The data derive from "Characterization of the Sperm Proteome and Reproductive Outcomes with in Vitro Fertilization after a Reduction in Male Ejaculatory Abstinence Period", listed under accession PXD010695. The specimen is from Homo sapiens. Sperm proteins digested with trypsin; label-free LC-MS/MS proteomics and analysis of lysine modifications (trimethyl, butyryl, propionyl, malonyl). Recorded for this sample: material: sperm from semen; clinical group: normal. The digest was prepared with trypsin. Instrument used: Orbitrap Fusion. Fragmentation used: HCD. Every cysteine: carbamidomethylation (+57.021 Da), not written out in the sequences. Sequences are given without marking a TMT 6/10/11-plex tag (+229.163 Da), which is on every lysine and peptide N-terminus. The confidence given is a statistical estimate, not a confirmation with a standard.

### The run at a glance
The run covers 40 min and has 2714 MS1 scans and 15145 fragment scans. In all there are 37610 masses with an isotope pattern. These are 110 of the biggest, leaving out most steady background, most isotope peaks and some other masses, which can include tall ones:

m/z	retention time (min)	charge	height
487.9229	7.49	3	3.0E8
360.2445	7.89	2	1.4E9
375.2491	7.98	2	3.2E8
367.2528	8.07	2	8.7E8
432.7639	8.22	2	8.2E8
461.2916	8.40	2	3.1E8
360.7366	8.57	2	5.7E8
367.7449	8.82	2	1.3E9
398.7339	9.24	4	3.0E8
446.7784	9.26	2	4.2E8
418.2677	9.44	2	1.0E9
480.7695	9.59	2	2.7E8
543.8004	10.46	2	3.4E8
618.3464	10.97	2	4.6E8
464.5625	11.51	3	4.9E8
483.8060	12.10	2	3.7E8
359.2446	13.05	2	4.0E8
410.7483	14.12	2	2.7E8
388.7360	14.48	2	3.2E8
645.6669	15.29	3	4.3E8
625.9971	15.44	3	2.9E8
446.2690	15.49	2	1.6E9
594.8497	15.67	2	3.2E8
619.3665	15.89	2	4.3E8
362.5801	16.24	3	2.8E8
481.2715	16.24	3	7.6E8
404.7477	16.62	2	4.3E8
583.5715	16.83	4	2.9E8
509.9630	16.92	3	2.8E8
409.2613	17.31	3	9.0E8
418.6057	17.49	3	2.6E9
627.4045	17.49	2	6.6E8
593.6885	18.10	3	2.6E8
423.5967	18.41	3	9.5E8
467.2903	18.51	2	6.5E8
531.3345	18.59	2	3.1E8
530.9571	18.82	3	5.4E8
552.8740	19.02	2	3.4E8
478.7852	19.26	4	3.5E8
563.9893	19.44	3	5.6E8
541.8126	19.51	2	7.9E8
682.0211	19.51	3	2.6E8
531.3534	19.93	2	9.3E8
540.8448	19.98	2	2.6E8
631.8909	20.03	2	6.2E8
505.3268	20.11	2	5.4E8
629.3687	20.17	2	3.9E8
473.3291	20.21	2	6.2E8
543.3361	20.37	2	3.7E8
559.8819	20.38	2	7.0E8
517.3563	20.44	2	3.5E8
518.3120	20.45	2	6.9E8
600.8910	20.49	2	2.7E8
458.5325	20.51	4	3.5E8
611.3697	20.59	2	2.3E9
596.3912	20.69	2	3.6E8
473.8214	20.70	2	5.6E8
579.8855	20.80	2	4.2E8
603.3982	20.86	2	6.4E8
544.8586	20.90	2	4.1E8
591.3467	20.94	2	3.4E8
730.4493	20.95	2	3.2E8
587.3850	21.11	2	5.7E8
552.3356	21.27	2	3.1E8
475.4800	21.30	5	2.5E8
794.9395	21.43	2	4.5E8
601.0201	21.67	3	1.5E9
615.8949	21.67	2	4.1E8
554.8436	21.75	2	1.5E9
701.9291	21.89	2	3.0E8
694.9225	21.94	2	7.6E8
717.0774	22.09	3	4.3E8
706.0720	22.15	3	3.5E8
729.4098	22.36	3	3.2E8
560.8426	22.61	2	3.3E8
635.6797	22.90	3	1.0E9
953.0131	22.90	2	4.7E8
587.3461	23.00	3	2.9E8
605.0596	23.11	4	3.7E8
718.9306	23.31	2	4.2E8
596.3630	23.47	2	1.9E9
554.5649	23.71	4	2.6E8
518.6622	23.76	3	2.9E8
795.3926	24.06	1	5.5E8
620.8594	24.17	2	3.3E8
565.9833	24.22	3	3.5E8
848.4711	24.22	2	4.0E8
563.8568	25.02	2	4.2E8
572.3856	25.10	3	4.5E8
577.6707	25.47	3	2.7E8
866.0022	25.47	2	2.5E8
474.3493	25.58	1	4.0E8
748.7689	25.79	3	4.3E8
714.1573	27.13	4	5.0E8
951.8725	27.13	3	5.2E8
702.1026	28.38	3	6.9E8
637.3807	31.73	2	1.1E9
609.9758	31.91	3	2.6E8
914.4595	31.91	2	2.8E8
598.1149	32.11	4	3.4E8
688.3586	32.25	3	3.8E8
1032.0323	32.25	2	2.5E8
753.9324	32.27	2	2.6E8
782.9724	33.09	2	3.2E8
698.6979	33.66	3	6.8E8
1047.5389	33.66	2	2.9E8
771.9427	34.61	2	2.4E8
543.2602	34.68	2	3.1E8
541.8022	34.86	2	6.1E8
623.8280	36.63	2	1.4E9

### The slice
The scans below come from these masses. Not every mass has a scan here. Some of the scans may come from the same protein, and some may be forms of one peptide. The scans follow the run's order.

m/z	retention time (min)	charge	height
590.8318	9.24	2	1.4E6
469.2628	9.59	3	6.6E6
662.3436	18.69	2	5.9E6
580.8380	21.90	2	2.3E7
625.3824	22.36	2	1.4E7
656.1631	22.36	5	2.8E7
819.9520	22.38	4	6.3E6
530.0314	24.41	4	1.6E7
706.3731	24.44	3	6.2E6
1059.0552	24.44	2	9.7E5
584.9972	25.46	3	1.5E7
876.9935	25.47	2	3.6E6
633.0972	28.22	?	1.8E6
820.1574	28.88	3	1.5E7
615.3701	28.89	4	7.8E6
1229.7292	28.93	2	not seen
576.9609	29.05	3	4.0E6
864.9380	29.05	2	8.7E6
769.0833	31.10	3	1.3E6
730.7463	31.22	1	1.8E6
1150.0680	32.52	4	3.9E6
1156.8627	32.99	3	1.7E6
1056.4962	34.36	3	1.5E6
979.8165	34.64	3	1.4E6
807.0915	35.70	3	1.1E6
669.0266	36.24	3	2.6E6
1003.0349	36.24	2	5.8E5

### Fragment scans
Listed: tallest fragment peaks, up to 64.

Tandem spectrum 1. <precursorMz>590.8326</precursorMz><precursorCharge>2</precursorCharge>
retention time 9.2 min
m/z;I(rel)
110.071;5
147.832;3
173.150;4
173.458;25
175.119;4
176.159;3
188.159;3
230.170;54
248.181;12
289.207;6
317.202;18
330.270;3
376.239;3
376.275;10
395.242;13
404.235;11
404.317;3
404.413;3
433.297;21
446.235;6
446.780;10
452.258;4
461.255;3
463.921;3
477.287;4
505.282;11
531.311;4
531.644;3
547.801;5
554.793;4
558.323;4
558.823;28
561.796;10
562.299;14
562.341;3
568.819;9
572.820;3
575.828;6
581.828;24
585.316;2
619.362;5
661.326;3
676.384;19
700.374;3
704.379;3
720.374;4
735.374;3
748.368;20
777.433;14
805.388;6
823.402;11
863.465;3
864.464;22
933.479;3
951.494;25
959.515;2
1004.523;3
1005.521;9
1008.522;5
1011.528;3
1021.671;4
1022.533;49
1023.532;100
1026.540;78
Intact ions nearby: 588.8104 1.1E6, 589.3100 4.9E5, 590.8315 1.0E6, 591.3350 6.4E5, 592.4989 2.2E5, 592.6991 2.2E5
Best hit: SSTGGEGK [0.99]
Assignments: [(376.275, "y1"), (433.297, "y2"), (562.341, "y3"), (619.362, "y4"), (676.384, "y5"), (777.433, "y6"), (864.464, "y7"), (317.202, "b1"), (404.235, "b2"), (505.282, "b3"), (562.299, "b4"), (748.368, "b6"), (805.388, "b7"), (289.207, "a1"), (376.239, "a2"), (477.287, "a3"), (720.374, "a6"), (581.828, "p-H2O^2"), (230.170, "cleaved tag")]

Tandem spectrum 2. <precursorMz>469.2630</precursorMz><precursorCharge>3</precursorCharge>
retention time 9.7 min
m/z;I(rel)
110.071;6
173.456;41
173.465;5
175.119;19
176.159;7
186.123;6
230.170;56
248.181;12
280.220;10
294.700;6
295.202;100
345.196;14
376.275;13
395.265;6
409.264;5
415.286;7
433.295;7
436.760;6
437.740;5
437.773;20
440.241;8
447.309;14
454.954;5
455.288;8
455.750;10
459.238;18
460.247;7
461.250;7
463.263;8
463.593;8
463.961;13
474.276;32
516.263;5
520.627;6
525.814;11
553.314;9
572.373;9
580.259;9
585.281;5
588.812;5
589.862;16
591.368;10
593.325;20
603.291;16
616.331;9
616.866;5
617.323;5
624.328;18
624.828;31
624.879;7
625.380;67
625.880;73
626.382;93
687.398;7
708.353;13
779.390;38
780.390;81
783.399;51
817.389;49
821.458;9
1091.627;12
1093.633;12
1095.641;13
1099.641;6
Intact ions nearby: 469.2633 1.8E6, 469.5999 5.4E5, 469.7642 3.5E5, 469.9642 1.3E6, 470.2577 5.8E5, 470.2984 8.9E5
Best hit: NDGSVN[Deamidated]GKR [0.85]
Assignments: [(175.119, "y1"), (295.202, "y3^2"), (474.276, "y7^2"), (459.238, "b2"), (516.263, "b3"), (603.291, "b4"), (817.389, "b6"), (616.331, "b8^2"), (572.373, "y3-NH3"), (687.398, "y4-NH3"), (436.760, "y6-H2O^2"), (585.281, "b4-H2O"), (463.263, "p-H2O^3"), (463.593, "p-NH3^3"), (230.170, "cleaved tag")]

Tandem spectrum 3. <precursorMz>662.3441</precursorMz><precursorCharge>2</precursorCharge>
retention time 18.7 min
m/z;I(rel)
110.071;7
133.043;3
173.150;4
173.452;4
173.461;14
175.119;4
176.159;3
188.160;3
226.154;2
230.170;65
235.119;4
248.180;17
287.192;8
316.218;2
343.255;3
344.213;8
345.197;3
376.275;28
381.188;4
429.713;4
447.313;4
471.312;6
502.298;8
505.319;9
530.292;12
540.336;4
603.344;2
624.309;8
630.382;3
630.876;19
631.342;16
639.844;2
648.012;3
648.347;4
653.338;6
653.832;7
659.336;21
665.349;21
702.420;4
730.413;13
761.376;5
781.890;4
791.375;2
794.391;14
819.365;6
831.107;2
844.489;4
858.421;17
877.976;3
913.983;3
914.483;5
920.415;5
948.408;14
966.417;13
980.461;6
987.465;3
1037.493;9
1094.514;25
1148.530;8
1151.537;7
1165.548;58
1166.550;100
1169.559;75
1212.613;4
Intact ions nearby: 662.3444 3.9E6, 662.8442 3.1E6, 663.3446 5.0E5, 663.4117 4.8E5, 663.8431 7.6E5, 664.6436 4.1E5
Best hit: GGWECEK [0.99]
Assignments: [(376.275, "y1"), (505.319, "y2"), (665.349, "y3"), (794.391, "y4"), (1037.493, "y6"), (287.192, "b1"), (344.213, "b2"), (530.292, "b3"), (659.336, "b4"), (819.365, "b5"), (948.408, "b6"), (316.218, "a2"), (502.298, "a3"), (631.342, "a4"), (791.375, "a5"), (920.415, "a6"), (653.338, "p-H2O^2"), (653.832, "p-NH3^2"), (133.043, "immonium C(cam)"), (230.170, "cleaved tag")]

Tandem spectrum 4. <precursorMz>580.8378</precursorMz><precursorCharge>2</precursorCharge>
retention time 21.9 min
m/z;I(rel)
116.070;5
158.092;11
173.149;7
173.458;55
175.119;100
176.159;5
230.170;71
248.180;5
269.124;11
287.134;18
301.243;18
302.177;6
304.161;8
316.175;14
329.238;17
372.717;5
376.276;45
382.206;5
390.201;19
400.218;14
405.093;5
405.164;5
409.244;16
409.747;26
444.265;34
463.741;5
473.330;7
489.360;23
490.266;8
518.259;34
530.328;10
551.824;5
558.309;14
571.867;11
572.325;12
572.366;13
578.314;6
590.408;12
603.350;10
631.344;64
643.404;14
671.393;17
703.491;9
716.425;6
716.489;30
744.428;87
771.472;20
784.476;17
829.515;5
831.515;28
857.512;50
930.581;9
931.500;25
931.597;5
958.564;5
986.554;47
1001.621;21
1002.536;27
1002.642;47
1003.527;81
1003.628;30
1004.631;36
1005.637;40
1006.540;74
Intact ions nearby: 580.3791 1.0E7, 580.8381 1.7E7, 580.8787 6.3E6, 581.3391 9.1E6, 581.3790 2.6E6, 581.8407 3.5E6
Best hit: CQLLLER [0.99]
Assignments: [(175.119, "y1"), (304.161, "y2"), (530.328, "y4"), (771.472, "y6"), (390.201, "b1"), (518.259, "b2"), (631.344, "b3"), (744.428, "b4"), (857.512, "b5"), (986.554, "b6"), (158.092, "y1-NH3"), (287.134, "y2-NH3"), (400.218, "y3-NH3"), (490.266, "a2"), (603.350, "a3"), (829.515, "a5"), (958.564, "a6"), (572.325, "p-NH3^2"), (230.170, "cleaved tag")]

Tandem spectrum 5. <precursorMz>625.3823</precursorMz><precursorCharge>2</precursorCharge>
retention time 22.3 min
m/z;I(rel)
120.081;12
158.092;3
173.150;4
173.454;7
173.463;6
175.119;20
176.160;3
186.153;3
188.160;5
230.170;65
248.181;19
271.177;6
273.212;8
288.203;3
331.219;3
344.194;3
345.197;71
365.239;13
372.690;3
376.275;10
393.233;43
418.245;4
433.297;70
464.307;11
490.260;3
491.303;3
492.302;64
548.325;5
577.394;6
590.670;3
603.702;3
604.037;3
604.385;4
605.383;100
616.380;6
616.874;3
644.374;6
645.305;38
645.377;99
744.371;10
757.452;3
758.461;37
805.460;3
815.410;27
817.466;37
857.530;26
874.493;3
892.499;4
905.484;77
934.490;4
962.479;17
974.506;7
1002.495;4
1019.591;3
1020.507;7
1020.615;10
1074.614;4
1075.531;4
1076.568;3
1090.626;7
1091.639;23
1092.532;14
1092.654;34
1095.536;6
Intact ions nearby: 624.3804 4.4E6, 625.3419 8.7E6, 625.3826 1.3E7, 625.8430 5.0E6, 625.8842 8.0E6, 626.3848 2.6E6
Best hit: YVLPDGK [0.99]
Assignments: [(376.275, "y1"), (433.297, "y2"), (548.325, "y3"), (645.377, "y4"), (758.461, "y5"), (857.530, "y6"), (393.233, "b1"), (492.302, "b2"), (605.383, "b3"), (817.466, "b5"), (874.493, "b6"), (365.239, "a1"), (464.307, "a2"), (577.394, "a3"), (616.380, "p-H2O^2"), (616.874, "p-NH3^2"), (230.170, "cleaved tag")]
Probably co-isolated: DGAGDVAFIR (2+), giving y1 175.119, y2 288.203, b5 645.305, b6 744.371, b7 815.410, y9 905.484, b8 962.479

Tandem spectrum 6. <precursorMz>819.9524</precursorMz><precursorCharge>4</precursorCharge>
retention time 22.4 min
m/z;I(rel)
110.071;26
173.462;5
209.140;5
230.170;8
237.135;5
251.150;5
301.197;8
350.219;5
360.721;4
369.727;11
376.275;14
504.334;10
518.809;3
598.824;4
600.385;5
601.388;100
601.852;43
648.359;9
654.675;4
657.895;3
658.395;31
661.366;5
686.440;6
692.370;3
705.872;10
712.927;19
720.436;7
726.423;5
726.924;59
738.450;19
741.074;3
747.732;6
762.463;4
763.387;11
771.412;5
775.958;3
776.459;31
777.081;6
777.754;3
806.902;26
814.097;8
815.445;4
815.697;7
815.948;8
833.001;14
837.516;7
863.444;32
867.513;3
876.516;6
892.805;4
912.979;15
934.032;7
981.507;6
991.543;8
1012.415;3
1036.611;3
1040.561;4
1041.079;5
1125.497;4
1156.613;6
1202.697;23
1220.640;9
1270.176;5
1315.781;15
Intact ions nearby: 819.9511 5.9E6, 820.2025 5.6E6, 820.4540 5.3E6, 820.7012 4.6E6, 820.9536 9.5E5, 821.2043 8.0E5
Best hit: KLQCVDLHVISN[Deamidated]DVCAQVHPQK [0.99]
Assignments: [(376.275, "y1"), (504.334, "y2"), (601.388, "y3"), (301.197, "y3^2"), (738.450, "y4"), (369.727, "y4^2"), (837.516, "y5"), (1036.611, "y7"), (518.809, "y7^2"), (598.824, "y8^2"), (648.359, "y9^2"), (705.872, "y10^2"), (763.387, "y11^2"), (806.902, "y12^2"), (863.444, "y13^2"), (912.979, "y14^2"), (981.507, "y15^2"), (654.675, "y15^3"), (692.370, "y16^3"), (1202.697, "b6"), (601.852, "b6^2"), (1315.781, "b7"), (658.395, "b7^2"), (726.924, "b8^2"), (776.459, "b9^2"), (833.001, "b10^2"), (876.516, "b11^2"), (934.032, "b12^2"), (991.543, "b13^2"), (661.366, "b13^3"), (1041.079, "b14^2"), (747.732, "b15^3"), (1156.613, "b16^2"), (771.412, "b16^3"), (1220.640, "b17^2"), (814.097, "b17^3"), (1270.176, "b18^2"), (892.805, "b19^3"), (720.436, "y4-H2O"), (867.513, "b11-H2O^2"), (815.445, "p-H2O^4"), (815.697, "p-NH3^4"), (209.140, "int HV-CO"), (237.135, "int HV"), (251.150, "int LH"), (350.219, "int LHV"), (110.071, "immonium H"), (230.170, "cleaved tag"), (815.948, "p-NH3^4 13C")]

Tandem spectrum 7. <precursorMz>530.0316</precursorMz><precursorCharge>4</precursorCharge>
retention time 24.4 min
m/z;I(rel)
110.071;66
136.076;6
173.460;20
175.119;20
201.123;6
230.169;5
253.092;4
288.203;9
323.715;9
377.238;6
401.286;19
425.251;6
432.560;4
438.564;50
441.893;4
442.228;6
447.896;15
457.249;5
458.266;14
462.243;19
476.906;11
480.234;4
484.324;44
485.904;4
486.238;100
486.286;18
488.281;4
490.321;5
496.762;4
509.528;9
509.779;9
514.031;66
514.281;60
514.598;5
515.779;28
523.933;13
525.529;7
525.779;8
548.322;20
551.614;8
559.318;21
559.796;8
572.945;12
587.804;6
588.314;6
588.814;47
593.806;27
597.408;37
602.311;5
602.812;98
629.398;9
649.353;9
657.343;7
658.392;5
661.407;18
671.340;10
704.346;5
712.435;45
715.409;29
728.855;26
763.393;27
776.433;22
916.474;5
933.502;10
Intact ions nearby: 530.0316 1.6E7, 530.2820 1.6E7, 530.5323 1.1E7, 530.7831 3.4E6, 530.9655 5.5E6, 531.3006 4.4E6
Best hit: FLRPGDDSSHDLM[Oxidation]LLR [0.99]
Assignments: [(175.119, "y1"), (288.203, "y2"), (401.286, "y3"), (548.322, "y4"), (661.407, "y5"), (776.433, "y6"), (457.249, "y7^2"), (377.238, "b1"), (490.321, "b2"), (323.715, "b3^2"), (458.266, "b6^2"), (515.779, "b7^2"), (602.812, "b9^2"), (671.340, "b10^2"), (447.896, "b10^3"), (728.855, "b11^2"), (486.238, "b11^3"), (523.933, "b12^3"), (572.945, "b13^3"), (484.324, "y4-CH4SO"), (597.408, "y5-CH4SO"), (712.435, "y6-CH4SO"), (425.251, "y7-CH4SO^2"), (629.398, "b3-NH3"), (593.806, "b9-H2O^2"), (514.031, "p-CH4SO^4"), (525.529, "p-H2O^4"), (525.779, "p-NH3^4"), (253.092, "int HD"), (110.071, "immonium H"), (230.169, "cleaved tag"), (514.281, "p-CH4SO^4 13C")]

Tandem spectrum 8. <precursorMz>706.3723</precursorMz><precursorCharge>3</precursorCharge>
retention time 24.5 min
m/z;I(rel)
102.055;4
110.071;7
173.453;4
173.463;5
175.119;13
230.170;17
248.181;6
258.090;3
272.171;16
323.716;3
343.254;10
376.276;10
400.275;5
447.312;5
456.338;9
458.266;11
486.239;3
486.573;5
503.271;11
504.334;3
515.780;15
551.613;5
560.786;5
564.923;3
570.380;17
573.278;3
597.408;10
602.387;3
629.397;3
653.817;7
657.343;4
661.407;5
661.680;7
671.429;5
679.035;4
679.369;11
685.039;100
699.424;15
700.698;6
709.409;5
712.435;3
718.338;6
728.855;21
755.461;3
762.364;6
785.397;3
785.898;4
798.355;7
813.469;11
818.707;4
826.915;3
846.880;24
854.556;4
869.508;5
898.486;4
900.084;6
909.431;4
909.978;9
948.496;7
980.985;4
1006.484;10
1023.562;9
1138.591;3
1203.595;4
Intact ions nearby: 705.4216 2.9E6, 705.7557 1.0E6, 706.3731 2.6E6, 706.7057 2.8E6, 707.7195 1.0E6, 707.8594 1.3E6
The same neutral mass as scan 7, at another charge and at about the same time. Recurring here: that scan's b3^2, b6^2, b7^2, b11^2, y1 and y5.
Best hit: FLRPGDDSSHDLM[Oxidation]LLR [0.90]
Assignments: [(175.119, "y1"), (661.407, "y5"), (323.716, "b3^2"), (458.266, "b6^2"), (515.780, "b7^2"), (728.855, "b11^2"), (785.397, "b12^2"), (597.408, "y5-CH4SO"), (712.435, "y6-CH4SO"), (1023.562, "y9-CH4SO"), (1138.591, "y10-CH4SO"), (629.397, "b3-NH3"), (685.039, "p-CH4SO^3"), (700.698, "p-NH3^3"), (110.071, "immonium H"), (230.170, "cleaved tag"), (785.898, "b12^2 13C")]

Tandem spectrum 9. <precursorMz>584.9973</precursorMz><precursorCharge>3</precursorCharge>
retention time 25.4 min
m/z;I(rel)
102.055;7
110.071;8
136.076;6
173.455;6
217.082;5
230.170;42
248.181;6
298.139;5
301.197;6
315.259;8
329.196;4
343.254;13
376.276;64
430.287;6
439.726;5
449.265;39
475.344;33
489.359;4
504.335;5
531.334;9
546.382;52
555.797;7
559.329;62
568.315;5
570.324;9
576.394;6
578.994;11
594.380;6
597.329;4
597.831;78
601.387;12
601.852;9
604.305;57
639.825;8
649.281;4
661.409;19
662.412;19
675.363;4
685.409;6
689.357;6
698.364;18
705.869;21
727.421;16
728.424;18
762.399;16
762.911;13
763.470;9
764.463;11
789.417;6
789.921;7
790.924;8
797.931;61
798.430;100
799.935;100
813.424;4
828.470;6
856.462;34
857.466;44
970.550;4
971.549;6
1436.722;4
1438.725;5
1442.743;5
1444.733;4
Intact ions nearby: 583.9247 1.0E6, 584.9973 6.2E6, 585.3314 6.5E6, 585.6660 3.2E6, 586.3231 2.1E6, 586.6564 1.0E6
Best hit: unidentified

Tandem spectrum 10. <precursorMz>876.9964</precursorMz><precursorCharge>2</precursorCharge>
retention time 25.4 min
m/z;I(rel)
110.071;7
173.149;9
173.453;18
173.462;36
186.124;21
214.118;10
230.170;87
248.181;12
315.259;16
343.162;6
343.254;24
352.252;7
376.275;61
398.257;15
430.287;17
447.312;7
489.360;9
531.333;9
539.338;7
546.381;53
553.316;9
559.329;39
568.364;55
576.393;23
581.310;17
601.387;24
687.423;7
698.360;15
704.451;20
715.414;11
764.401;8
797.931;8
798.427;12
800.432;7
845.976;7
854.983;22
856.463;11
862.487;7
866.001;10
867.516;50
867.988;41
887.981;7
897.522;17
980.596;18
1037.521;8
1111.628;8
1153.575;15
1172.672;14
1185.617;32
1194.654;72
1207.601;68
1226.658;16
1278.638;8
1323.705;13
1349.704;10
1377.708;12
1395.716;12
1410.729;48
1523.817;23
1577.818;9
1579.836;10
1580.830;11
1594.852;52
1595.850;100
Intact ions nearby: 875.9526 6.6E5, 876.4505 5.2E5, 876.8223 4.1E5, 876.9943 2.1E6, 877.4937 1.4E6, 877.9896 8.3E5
Best hit: LSEPAELTDAVK and a sodium ion in place of a proton (+21.982 Da), position not fixed by the fragments [0.90]
Assignments: [(376.275, "y1"), (546.381, "y3"), (897.522, "y6"), (1194.654, "y9"), (1323.705, "y10"), (1410.729, "y11"), (343.254, "b1"), (430.287, "b2"), (559.329, "b3"), (856.463, "b6"), (1207.601, "b9"), (1278.638, "b10"), (1377.708, "b11"), (315.259, "a1"), (531.333, "a3"), (1349.704, "a11"), (867.988, "p-H2O^2"), (230.170, "cleaved tag")]

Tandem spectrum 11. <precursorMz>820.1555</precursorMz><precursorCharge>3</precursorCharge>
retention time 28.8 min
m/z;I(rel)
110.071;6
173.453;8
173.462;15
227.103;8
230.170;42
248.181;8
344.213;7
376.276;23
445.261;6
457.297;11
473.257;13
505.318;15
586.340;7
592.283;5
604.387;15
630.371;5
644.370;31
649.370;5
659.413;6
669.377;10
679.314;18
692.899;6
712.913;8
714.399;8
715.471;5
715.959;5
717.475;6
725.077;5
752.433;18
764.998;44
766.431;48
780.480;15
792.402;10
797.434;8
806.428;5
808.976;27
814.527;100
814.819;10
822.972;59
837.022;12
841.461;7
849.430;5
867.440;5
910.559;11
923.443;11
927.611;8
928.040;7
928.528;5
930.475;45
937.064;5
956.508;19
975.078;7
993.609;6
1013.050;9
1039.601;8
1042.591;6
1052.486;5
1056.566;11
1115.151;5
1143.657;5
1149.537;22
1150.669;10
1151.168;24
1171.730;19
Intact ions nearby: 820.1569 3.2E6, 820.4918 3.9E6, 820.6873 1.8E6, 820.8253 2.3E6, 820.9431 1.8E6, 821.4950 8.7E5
Best hit: NELQTDKPFIPLVEK [0.99]
Assignments: [(376.276, "y1"), (505.318, "y2"), (604.387, "y3"), (717.475, "y4"), (814.527, "y5"), (927.611, "y6"), (1171.730, "y8"), (764.998, "y9^2"), (937.064, "y12^2"), (993.609, "y13^2"), (344.213, "b1"), (473.257, "b2"), (586.340, "b3"), (714.399, "b4"), (930.475, "b6"), (644.370, "b7^2"), (692.899, "b8^2"), (766.431, "b9^2"), (822.972, "b10^2"), (928.040, "b12^2"), (797.434, "b5-H2O"), (445.261, "a2"), (715.471, "int KPFI"), (230.170, "cleaved tag")]

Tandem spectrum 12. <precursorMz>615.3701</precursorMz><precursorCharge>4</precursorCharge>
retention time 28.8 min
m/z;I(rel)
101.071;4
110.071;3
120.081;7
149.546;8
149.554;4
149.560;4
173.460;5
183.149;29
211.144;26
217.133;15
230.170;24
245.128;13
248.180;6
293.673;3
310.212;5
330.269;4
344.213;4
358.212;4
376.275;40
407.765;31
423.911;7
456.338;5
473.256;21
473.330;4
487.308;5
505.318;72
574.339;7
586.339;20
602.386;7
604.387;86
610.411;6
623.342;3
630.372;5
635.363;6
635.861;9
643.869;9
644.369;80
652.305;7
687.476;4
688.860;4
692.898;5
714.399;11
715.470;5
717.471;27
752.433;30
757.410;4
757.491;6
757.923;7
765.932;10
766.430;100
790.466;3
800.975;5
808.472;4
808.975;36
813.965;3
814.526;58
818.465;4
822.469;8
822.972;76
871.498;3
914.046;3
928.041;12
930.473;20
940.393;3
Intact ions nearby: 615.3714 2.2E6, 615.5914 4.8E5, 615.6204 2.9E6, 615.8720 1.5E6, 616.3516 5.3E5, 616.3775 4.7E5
The same neutral mass as scan 11, at another charge and at about the same time. Recurring here: that scan's b9^2, b10^2, b12^2, y1, y2, y3, y4 and y5.
Best hit: NELQTDKPFIPLVEK [0.99]
Assignments: [(376.275, "y1"), (505.318, "y2"), (604.387, "y3"), (717.471, "y4"), (814.526, "y5"), (407.765, "y5^2"), (344.213, "b1"), (473.256, "b2"), (586.339, "b3"), (714.399, "b4"), (930.473, "b6"), (644.369, "b7^2"), (692.898, "b8^2"), (766.430, "b9^2"), (822.972, "b10^2"), (871.498, "b11^2"), (928.041, "b12^2"), (487.308, "y2-H2O"), (635.363, "b7-H2O^2"), (635.861, "b7-NH3^2"), (757.923, "b9-NH3^2"), (813.965, "b10-H2O^2"), (183.149, "int IP-CO"), (211.144, "int IP"), (217.133, "int PF-CO"), (245.128, "int PF"), (310.212, "int PLV"), (358.212, "int PFI"), (574.339, "int TDK"), (602.386, "int KPF"), (715.470, "int KPFI"), (101.071, "immonium Q"), (120.081, "immonium F"), (230.170, "cleaved tag")]

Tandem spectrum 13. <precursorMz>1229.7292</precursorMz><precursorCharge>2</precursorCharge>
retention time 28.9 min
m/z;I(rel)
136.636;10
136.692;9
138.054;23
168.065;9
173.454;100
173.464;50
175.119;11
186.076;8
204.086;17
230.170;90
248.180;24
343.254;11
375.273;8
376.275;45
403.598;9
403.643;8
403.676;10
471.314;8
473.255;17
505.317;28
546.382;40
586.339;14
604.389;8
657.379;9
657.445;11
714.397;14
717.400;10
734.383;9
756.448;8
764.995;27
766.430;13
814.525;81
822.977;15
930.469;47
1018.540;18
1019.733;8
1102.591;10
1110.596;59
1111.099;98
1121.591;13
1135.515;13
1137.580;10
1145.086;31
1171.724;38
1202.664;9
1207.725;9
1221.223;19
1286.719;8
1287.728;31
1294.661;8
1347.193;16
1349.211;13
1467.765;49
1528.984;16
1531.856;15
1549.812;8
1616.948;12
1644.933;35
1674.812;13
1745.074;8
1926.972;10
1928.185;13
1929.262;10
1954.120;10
The same neutral mass as scan 11, at another charge and at about the same time. Shared peaks include that scan's b9^2, b10^2, y1, y2, y3, y5, y8 and y9^2.
Best hit: NELQTDKPFIPLVEK [0.99]
Assignments: [(376.275, "y1"), (505.317, "y2"), (604.389, "y3"), (814.525, "y5"), (1171.724, "y8"), (1528.984, "y9"), (764.995, "y9^2"), (1745.074, "y11"), (473.255, "b2"), (586.339, "b3"), (714.397, "b4"), (930.469, "b6"), (1287.728, "b7"), (1531.856, "b9"), (766.430, "b9^2"), (1644.933, "b10"), (822.977, "b10^2"), (1954.120, "b13"), (1616.948, "a10"), (1221.223, "p-NH3^2"), (230.170, "cleaved tag")]

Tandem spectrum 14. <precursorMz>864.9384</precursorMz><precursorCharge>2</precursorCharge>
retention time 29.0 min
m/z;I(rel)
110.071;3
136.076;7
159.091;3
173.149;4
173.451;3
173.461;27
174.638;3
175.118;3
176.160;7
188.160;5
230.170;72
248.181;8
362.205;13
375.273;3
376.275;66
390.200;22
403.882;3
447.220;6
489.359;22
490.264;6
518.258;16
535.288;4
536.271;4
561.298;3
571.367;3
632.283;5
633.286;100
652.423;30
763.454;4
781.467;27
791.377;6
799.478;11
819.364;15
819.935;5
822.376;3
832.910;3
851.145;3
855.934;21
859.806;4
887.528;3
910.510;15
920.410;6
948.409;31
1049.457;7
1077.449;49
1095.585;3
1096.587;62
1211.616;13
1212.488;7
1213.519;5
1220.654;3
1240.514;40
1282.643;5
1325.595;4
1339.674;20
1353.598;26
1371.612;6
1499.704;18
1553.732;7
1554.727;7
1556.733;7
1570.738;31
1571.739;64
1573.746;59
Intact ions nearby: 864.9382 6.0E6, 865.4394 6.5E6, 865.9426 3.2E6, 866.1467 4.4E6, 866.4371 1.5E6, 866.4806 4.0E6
Best hit: CGADWEEYIK [0.99]
Assignments: [(376.275, "y1"), (489.359, "y2"), (652.423, "y3"), (781.467, "y4"), (910.510, "y5"), (1096.587, "y6"), (1211.616, "y7"), (1282.643, "y8"), (1339.674, "y9"), (390.200, "b1"), (447.220, "b2"), (518.258, "b3"), (633.286, "b4"), (819.364, "b5"), (948.409, "b6"), (1077.449, "b7"), (1240.514, "b8"), (1353.598, "b9"), (763.454, "y4-H2O"), (362.205, "a1"), (490.264, "a3"), (920.410, "a6"), (1049.457, "a7"), (1325.595, "a9"), (855.934, "p-H2O^2"), (136.076, "immonium Y"), (159.091, "immonium W"), (230.170, "cleaved tag")]

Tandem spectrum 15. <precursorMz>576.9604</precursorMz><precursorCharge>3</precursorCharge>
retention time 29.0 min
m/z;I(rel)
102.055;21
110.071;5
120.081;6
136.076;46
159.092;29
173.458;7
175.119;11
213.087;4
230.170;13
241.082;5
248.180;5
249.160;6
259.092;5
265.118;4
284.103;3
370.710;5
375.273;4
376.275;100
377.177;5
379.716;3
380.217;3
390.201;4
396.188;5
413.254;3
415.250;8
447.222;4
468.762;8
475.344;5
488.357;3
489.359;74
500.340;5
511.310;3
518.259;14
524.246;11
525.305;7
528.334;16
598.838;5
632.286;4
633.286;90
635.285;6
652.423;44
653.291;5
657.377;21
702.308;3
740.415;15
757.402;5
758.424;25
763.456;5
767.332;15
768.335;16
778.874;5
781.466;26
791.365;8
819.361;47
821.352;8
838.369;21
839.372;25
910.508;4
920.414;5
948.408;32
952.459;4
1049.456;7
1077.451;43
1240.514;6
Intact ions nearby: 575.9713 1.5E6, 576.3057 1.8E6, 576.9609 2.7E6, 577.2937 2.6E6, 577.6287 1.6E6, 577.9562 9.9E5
The same neutral mass as scan 14, at another charge and at about the same time. The peaks in common include scan 14's b6, b7, b8, y1, y2, y3, y4 and y5.
Best hit: CGADWEEYIK [0.99]
Assignments: [(376.275, "y1"), (489.359, "y2"), (652.423, "y3"), (781.466, "y4"), (910.508, "y5"), (390.201, "b1"), (447.222, "b2"), (518.259, "b3"), (633.286, "b4"), (819.361, "b5"), (948.408, "b6"), (1077.451, "b7"), (1240.514, "b8"), (763.456, "y4-H2O"), (791.365, "a5"), (920.414, "a6"), (1049.456, "a7"), (241.082, "int EE-H2O"), (259.092, "int EE"), (102.055, "immonium E"), (136.076, "immonium Y"), (159.092, "immonium W"), (230.170, "cleaved tag")]

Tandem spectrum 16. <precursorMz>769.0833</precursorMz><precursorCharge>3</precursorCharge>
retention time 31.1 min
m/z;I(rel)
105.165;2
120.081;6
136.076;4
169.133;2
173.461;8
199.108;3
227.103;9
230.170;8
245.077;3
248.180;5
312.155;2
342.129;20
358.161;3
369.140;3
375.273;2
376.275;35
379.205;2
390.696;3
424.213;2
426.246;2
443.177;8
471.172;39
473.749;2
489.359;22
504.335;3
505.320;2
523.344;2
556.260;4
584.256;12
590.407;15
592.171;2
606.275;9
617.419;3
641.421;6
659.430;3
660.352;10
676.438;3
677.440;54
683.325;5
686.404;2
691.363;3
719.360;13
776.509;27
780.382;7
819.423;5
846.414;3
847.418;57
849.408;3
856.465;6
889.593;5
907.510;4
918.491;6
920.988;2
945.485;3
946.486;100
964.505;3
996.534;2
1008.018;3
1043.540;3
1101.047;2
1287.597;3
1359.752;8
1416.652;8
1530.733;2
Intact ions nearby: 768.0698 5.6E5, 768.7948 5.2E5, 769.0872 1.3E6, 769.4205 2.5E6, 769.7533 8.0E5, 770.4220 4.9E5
Best hit: ECSLQVPEDELVSTLK [0.99]
Assignments: [(376.275, "y1"), (489.359, "y2"), (590.407, "y3"), (677.440, "y4"), (776.509, "y5"), (889.593, "y6"), (1359.752, "y10"), (606.275, "b3"), (719.360, "b4"), (847.418, "b5"), (946.486, "b6"), (1043.540, "b7"), (1287.597, "b9"), (1416.652, "b10"), (659.430, "y4-H2O"), (691.363, "a4"), (819.423, "a5"), (918.491, "a6"), (199.108, "int PE-CO"), (227.103, "int PE"), (245.077, "int ED"), (342.129, "int PED"), (358.161, "int DEL"), (471.172, "int PEDE"), (584.256, "int PEDEL"), (683.325, "int PEDELV"), (230.170, "cleaved tag")]

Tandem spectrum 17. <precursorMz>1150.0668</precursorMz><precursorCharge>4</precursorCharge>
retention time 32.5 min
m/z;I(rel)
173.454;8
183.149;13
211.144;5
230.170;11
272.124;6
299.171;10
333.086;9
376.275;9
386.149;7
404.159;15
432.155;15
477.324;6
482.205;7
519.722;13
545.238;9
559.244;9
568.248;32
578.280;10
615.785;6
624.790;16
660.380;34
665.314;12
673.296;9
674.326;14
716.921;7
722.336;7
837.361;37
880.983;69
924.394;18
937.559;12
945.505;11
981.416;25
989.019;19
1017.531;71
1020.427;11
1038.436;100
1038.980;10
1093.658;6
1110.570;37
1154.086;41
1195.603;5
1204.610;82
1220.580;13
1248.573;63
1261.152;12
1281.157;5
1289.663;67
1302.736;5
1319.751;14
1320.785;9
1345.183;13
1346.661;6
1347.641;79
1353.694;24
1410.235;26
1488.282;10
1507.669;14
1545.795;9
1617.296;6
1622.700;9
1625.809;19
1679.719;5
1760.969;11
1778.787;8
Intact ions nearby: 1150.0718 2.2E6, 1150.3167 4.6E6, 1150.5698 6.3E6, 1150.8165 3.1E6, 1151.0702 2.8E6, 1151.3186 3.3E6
Best hit: STCSGDSGGPLVCN[Deamidated]GVLQGITSWGSEPCALPERPSLYTK [0.99]
Assignments: [(376.275, "y1"), (477.324, "y2"), (937.559, "y6"), (1093.658, "y7"), (1319.751, "y9"), (660.380, "y9^2"), (716.921, "y10^2"), (1760.969, "y13"), (880.983, "y13^2"), (945.505, "y14^2"), (989.019, "y15^2"), (1017.531, "y16^2"), (1110.570, "y17^2"), (1154.086, "y18^2"), (1204.610, "y19^2"), (1261.152, "y20^2"), (1289.663, "y21^2"), (1353.694, "y22^2"), (1410.235, "y23^2"), (1488.282, "y25^2"), (1545.795, "y26^2"), (1625.809, "y27^2"), (578.280, "b3"), (665.314, "b4"), (722.336, "b5"), (837.361, "b6"), (924.394, "b7"), (981.416, "b8"), (1038.436, "b9"), (1248.573, "b11"), (1347.641, "b12"), (1507.669, "b13"), (1622.700, "b14"), (1679.719, "b15"), (1778.787, "b16"), (1302.736, "y9-NH3"), (1195.603, "y19-H2O^2"), (1281.157, "y21-NH3^2"), (1345.183, "y22-NH3^2"), (1617.296, "y27-NH3^2"), (1020.427, "b9-H2O"), (1220.580, "a11"), (183.149, "int PL-CO"), (211.144, "int PL"), (272.124, "int N[Deamidated]GV"), (299.171, "int LQG"), (333.086, "int CN[Deamidated]G"), (432.155, "int VCN[Deamidated]G"), (230.170, "cleaved tag")]

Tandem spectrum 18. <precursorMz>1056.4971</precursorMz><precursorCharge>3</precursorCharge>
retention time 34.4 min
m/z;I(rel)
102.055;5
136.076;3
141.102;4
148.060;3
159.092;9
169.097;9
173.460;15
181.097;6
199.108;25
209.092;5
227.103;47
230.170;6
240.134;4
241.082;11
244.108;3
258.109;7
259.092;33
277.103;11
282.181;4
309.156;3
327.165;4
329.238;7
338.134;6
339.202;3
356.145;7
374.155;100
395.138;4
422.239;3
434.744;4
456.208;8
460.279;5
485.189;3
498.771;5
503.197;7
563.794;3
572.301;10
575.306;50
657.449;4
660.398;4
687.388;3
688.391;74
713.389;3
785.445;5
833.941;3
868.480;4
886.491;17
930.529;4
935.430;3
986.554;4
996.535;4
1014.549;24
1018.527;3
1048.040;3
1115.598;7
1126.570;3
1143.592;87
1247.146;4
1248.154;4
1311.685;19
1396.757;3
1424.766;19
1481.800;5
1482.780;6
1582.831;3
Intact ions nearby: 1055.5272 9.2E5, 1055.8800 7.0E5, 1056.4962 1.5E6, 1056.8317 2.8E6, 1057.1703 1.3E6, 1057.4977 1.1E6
Best hit: VMDLPTQEPALGTTCYASGWGSIEPEE [0.99]
Assignments: [(148.060, "y1"), (277.103, "y2"), (374.155, "y3"), (503.197, "y4"), (329.238, "b1"), (460.279, "b2"), (575.306, "b3"), (688.391, "b4"), (785.445, "b5"), (886.491, "b6"), (1014.549, "b7"), (1143.592, "b8"), (1311.685, "b10"), (1424.766, "b11"), (1481.800, "b12"), (1582.831, "b13"), (259.092, "y2-H2O"), (356.145, "y3-H2O"), (485.189, "y4-H2O"), (868.480, "b6-H2O"), (996.535, "b7-H2O"), (1126.570, "b8-NH3"), (660.398, "a4"), (986.554, "a7"), (1115.598, "a8"), (141.102, "int PA-CO"), (169.097, "int PA"), (181.097, "int PT-H2O"), (199.108, "int PT"), (209.092, "int EP-H2O"), (227.103, "int EP"), (244.108, "int GW"), (258.109, "int QE"), (282.181, "int PAL"), (309.156, "int PTQ-H2O"), (327.165, "int PTQ"), (339.202, "int PALG"), (395.138, "int CYA"), (456.208, "int PTQE"), (102.055, "immonium E"), (136.076, "immonium Y"), (159.092, "immonium W"), (230.170, "cleaved tag")]

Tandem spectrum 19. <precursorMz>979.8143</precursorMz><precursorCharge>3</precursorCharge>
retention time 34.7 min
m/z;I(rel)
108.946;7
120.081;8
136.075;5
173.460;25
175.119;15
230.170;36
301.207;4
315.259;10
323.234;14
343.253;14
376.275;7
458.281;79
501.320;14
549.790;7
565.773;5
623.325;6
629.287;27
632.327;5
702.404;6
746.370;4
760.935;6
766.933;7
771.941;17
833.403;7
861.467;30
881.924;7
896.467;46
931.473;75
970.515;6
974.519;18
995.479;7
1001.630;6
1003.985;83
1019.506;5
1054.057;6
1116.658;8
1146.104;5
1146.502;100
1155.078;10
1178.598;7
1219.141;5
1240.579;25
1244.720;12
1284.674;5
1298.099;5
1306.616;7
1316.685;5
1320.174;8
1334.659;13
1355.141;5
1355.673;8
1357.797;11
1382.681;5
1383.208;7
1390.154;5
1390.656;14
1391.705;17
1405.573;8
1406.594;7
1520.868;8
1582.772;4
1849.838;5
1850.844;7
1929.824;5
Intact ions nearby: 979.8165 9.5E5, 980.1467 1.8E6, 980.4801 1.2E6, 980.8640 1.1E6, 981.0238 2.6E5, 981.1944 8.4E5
Best hit: IDPFGGDPFKGSDPFASDCFFR [0.90]
Assignments: [(175.119, "y1"), (629.287, "y4"), (1146.502, "y9"), (1405.573, "y12"), (881.924, "y13^2"), (1003.985, "y15^2"), (1240.579, "y20^2"), (1298.099, "y21^2"), (343.253, "b1"), (458.281, "b2"), (702.404, "b4"), (931.473, "b7"), (766.933, "b10^2"), (896.467, "b13^2"), (1054.057, "b16^2"), (1155.078, "b18^2"), (995.479, "y15-NH3^2"), (315.259, "a1"), (861.467, "int PFKGSD"), (120.081, "immonium F"), (230.170, "cleaved tag")]
Probably co-isolated: AAMENSVSEASLYLQDQLDKLR (3+), giving b4 632.327, b5 746.370, b6 833.403, y6 1001.630, b8 1019.506, y7 1116.658, y8 1244.720, b11 1306.616, y9 1357.797, y10 1520.868

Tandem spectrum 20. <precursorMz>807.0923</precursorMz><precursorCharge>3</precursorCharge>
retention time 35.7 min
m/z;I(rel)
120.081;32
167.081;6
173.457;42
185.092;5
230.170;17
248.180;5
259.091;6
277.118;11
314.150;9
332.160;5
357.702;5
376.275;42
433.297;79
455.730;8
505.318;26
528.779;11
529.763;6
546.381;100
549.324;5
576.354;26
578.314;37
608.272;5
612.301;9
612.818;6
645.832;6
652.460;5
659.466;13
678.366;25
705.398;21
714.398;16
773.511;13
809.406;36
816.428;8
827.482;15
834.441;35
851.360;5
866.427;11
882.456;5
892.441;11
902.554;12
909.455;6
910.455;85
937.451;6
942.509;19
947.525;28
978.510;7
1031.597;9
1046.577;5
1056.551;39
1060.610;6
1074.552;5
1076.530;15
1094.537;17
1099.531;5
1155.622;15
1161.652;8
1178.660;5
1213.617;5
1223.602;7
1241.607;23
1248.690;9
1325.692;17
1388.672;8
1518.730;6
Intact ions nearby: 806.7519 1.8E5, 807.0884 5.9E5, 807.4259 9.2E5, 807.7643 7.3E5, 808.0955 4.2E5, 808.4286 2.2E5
Best hit: AFTEMTPSFFEENILGK [0.99]
Assignments: [(376.275, "y1"), (433.297, "y2"), (546.381, "y3"), (659.466, "y4"), (773.511, "y5"), (902.554, "y6"), (1031.597, "y7"), (1178.660, "y8"), (549.324, "b3"), (678.366, "b4"), (809.406, "b5"), (910.455, "b6"), (1094.537, "b8"), (1241.607, "b9"), (1388.672, "b10"), (892.441, "b6-H2O"), (1076.530, "b8-H2O"), (1223.602, "b9-H2O"), (882.456, "a6"), (1213.617, "a9"), (167.081, "int PS-H2O"), (185.092, "int PS"), (259.091, "int EE"), (277.118, "int FE"), (314.150, "int PSF-H2O"), (332.160, "int PSF"), (608.272, "int PSFFE"), (120.081, "immonium F"), (230.170, "cleaved tag")]

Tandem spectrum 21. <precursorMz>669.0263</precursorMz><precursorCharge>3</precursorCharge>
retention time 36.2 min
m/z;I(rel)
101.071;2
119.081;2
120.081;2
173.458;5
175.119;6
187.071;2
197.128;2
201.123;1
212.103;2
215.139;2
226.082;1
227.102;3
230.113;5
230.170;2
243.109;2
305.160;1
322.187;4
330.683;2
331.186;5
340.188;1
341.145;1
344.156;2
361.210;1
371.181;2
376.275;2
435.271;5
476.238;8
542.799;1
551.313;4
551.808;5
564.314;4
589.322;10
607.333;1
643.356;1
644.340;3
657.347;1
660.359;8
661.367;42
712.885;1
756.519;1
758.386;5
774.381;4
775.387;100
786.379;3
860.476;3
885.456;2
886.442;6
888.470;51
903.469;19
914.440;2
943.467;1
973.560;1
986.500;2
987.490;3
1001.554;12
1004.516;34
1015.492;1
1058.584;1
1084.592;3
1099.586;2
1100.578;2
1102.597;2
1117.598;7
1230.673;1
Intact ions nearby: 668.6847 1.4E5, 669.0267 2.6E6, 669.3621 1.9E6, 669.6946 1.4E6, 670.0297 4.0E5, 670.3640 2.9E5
Best hit: MDLADLLTQNPELFR [0.99]
Assignments: [(175.119, "y1"), (322.187, "y2"), (435.271, "y3"), (564.314, "y4"), (661.367, "y5"), (331.186, "y5^2"), (903.469, "y7"), (1004.516, "y8"), (1117.598, "y9"), (361.210, "b1"), (476.238, "b2"), (589.322, "b3"), (660.359, "b4"), (775.387, "b5"), (888.470, "b6"), (1001.554, "b7"), (1102.597, "b8"), (305.160, "y2-NH3"), (643.356, "y5-H2O"), (644.340, "y5-NH3"), (758.386, "y6-NH3"), (885.456, "y7-H2O"), (886.442, "y7-NH3"), (986.500, "y8-H2O"), (987.490, "y8-NH3"), (1099.586, "y9-H2O"), (1100.578, "y9-NH3"), (607.333, "y10-NH3^2"), (1084.592, "b8-H2O"), (860.476, "a6"), (973.560, "a7"), (187.071, "int AD"), (197.128, "int LT-H2O"), (212.103, "int NP"), (215.139, "int LT"), (227.102, "int PE"), (230.113, "int TQ"), (243.109, "int QN"), (340.188, "int PEL"), (341.145, "int NPE"), (344.156, "int TQN"), (101.071, "immonium Q"), (120.081, "immonium F"), (230.170, "cleaved tag")]

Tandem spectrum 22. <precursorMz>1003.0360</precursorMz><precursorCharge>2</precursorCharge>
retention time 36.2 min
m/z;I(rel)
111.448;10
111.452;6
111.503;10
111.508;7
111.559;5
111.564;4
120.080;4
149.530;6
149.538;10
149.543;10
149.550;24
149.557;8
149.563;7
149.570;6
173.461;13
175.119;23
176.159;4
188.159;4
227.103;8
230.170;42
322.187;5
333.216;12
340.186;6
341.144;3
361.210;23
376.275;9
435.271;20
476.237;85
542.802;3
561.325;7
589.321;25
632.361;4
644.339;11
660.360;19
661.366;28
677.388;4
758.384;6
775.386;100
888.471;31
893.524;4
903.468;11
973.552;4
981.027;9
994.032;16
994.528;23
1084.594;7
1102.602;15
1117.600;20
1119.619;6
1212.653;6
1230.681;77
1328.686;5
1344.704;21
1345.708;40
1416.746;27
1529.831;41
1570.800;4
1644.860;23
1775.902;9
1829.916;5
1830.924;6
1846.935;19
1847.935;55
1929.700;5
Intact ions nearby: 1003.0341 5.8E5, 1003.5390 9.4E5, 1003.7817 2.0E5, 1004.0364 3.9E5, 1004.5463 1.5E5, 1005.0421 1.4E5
The same neutral mass as scan 21, in a different charge state and at about the same time. Recurring here: that scan's b6, b8, y1, y2, y3, y5, y7 and y9.
Best hit: MDLADLLTQNPELFR [0.99]
Assignments: [(175.119, "y1"), (322.187, "y2"), (435.271, "y3"), (661.366, "y5"), (903.468, "y7"), (1117.600, "y9"), (1345.708, "y11"), (1416.746, "y12"), (1529.831, "y13"), (1644.860, "y14"), (361.210, "b1"), (476.237, "b2"), (589.321, "b3"), (660.360, "b4"), (775.386, "b5"), (888.471, "b6"), (1102.602, "b8"), (1344.704, "b10"), (1570.800, "b12"), (644.339, "y5-NH3"), (758.384, "y6-NH3"), (1328.686, "y11-NH3"), (1084.594, "b8-H2O"), (1212.653, "b9-H2O"), (333.216, "a1"), (561.325, "a3"), (632.361, "a4"), (994.032, "p-H2O^2"), (994.528, "p-NH3^2"), (227.103, "int PE"), (340.186, "int PEL"), (341.144, "int NPE"), (120.080, "immonium F"), (230.170, "cleaved tag")]

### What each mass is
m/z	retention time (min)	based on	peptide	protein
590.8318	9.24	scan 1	SSTGGEGK	DNAH6
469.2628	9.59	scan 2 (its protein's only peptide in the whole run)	NDGSVN[Deamidated]GKR	TBCB (rests on one peptide)
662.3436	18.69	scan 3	GGWECEK	KLK3 (or a close relative)
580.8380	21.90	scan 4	CQLLLER	XPO7
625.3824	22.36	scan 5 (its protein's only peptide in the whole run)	YVLPDGK	ACTL7A (rests on one peptide)
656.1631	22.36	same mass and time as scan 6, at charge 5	KLQCVDLHVISN[Deamidated]DVCAQVHPQK	KLK3
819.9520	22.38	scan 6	KLQCVDLHVISN[Deamidated]DVCAQVHPQK	KLK3
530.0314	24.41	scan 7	FLRPGDDSSHDLM[Oxidation]LLR	KLK3
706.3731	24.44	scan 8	FLRPGDDSSHDLM[Oxidation]LLR	KLK3
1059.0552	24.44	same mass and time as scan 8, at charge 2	FLRPGDDSSHDLM[Oxidation]LLR	KLK3
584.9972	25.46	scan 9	no label	-
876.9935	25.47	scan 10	LSEPAELTDAVK and a sodium ion in place of a proton (+21.982 Da), position not fixed by the fragments	KLK3
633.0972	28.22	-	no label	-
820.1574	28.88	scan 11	NELQTDKPFIPLVEK	ARMT1
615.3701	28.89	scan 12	NELQTDKPFIPLVEK	ARMT1
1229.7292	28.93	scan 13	NELQTDKPFIPLVEK	ARMT1
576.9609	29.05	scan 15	CGADWEEYIK	ARMT1
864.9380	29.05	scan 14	CGADWEEYIK	ARMT1
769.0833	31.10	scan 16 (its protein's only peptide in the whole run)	ECSLQVPEDELVSTLK	UBL4A (rests on one peptide)
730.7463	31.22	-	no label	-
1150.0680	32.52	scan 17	STCSGDSGGPLVCN[Deamidated]GVLQGITSWGSEPCALPERPSLYTK	KLK3
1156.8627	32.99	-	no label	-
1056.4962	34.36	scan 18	VMDLPTQEPALGTTCYASGWGSIEPEE	KLK3
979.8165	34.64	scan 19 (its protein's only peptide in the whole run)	IDPFGGDPFKGSDPFASDCFFR	EPS15 (rests on one peptide)
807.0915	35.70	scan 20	AFTEMTPSFFEENILGK	DNAH6
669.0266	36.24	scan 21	MDLADLLTQNPELFR	UBE2L6
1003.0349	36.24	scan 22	MDLADLLTQNPELFR	UBE2L6

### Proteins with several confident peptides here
- Scans 1 and 20: 2 peptides of Dynein axonemal heavy chain 6 (DNAH6, Q9C0G6). These scans cover residues 3667-3683 and 3845-3852 of its 4158 residues.
- Scans 3, 6, 7, 8, 10, 17 and 18: 6 peptides of Prostate-specific antigen (KLK3, P07288). These scans cover residues 27-33, 110-164, 170-191 and 207-245 of its 261 residues. 1 of the peptides could also come from a close relative.
- Scans 11, 12, 13, 14 and 15: 2 peptides of Damage-control phosphatase ARMT1 (ARMT1, Q9H993). These scans cover residues 67-81 and 315-324 of its 441 residues.